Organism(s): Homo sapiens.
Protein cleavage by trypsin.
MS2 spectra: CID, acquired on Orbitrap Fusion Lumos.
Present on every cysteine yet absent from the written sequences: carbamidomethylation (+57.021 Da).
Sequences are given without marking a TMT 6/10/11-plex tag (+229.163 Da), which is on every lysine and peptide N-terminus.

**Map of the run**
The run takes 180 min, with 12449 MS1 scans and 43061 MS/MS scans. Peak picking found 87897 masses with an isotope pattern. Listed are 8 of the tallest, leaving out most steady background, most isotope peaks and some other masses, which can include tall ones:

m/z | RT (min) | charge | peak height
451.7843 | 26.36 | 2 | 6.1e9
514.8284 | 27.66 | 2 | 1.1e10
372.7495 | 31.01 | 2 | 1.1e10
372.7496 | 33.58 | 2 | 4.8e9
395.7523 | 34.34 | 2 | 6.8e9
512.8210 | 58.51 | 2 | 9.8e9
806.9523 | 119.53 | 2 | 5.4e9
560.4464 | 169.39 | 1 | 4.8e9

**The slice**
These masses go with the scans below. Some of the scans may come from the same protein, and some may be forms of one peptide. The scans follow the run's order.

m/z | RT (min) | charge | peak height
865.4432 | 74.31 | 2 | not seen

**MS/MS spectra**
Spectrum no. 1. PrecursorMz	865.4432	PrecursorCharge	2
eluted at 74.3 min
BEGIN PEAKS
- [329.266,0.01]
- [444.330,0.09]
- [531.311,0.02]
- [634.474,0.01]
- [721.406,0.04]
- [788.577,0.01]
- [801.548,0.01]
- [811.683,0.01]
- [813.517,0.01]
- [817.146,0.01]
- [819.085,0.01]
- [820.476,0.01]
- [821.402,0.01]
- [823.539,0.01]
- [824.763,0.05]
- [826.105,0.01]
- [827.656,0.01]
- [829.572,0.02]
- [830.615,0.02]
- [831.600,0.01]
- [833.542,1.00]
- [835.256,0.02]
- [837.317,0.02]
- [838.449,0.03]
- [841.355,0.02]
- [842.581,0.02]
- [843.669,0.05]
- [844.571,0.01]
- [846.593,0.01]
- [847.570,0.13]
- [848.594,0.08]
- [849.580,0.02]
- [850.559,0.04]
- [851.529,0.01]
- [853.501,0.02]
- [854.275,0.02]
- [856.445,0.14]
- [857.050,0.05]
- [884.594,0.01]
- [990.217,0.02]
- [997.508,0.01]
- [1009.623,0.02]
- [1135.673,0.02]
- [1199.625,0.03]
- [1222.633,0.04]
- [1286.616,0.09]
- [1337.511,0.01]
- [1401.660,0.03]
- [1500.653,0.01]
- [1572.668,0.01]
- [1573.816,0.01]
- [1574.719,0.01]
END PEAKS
Suggested sequence: VDSPM[Oxidation]AYSSNGK, 0.90
Interpreted peaks: [(531.311, "b3"), (721.406, "y5"), (856.445, "parent-H2O 2+"), (1199.625, "y9"), (1222.633, "y10-CH4SO"), (1286.616, "y10"), (1401.660, "y11")]

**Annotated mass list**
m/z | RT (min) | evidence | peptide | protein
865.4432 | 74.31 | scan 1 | VDSPM[Oxidation]AYSSNGK | OCLN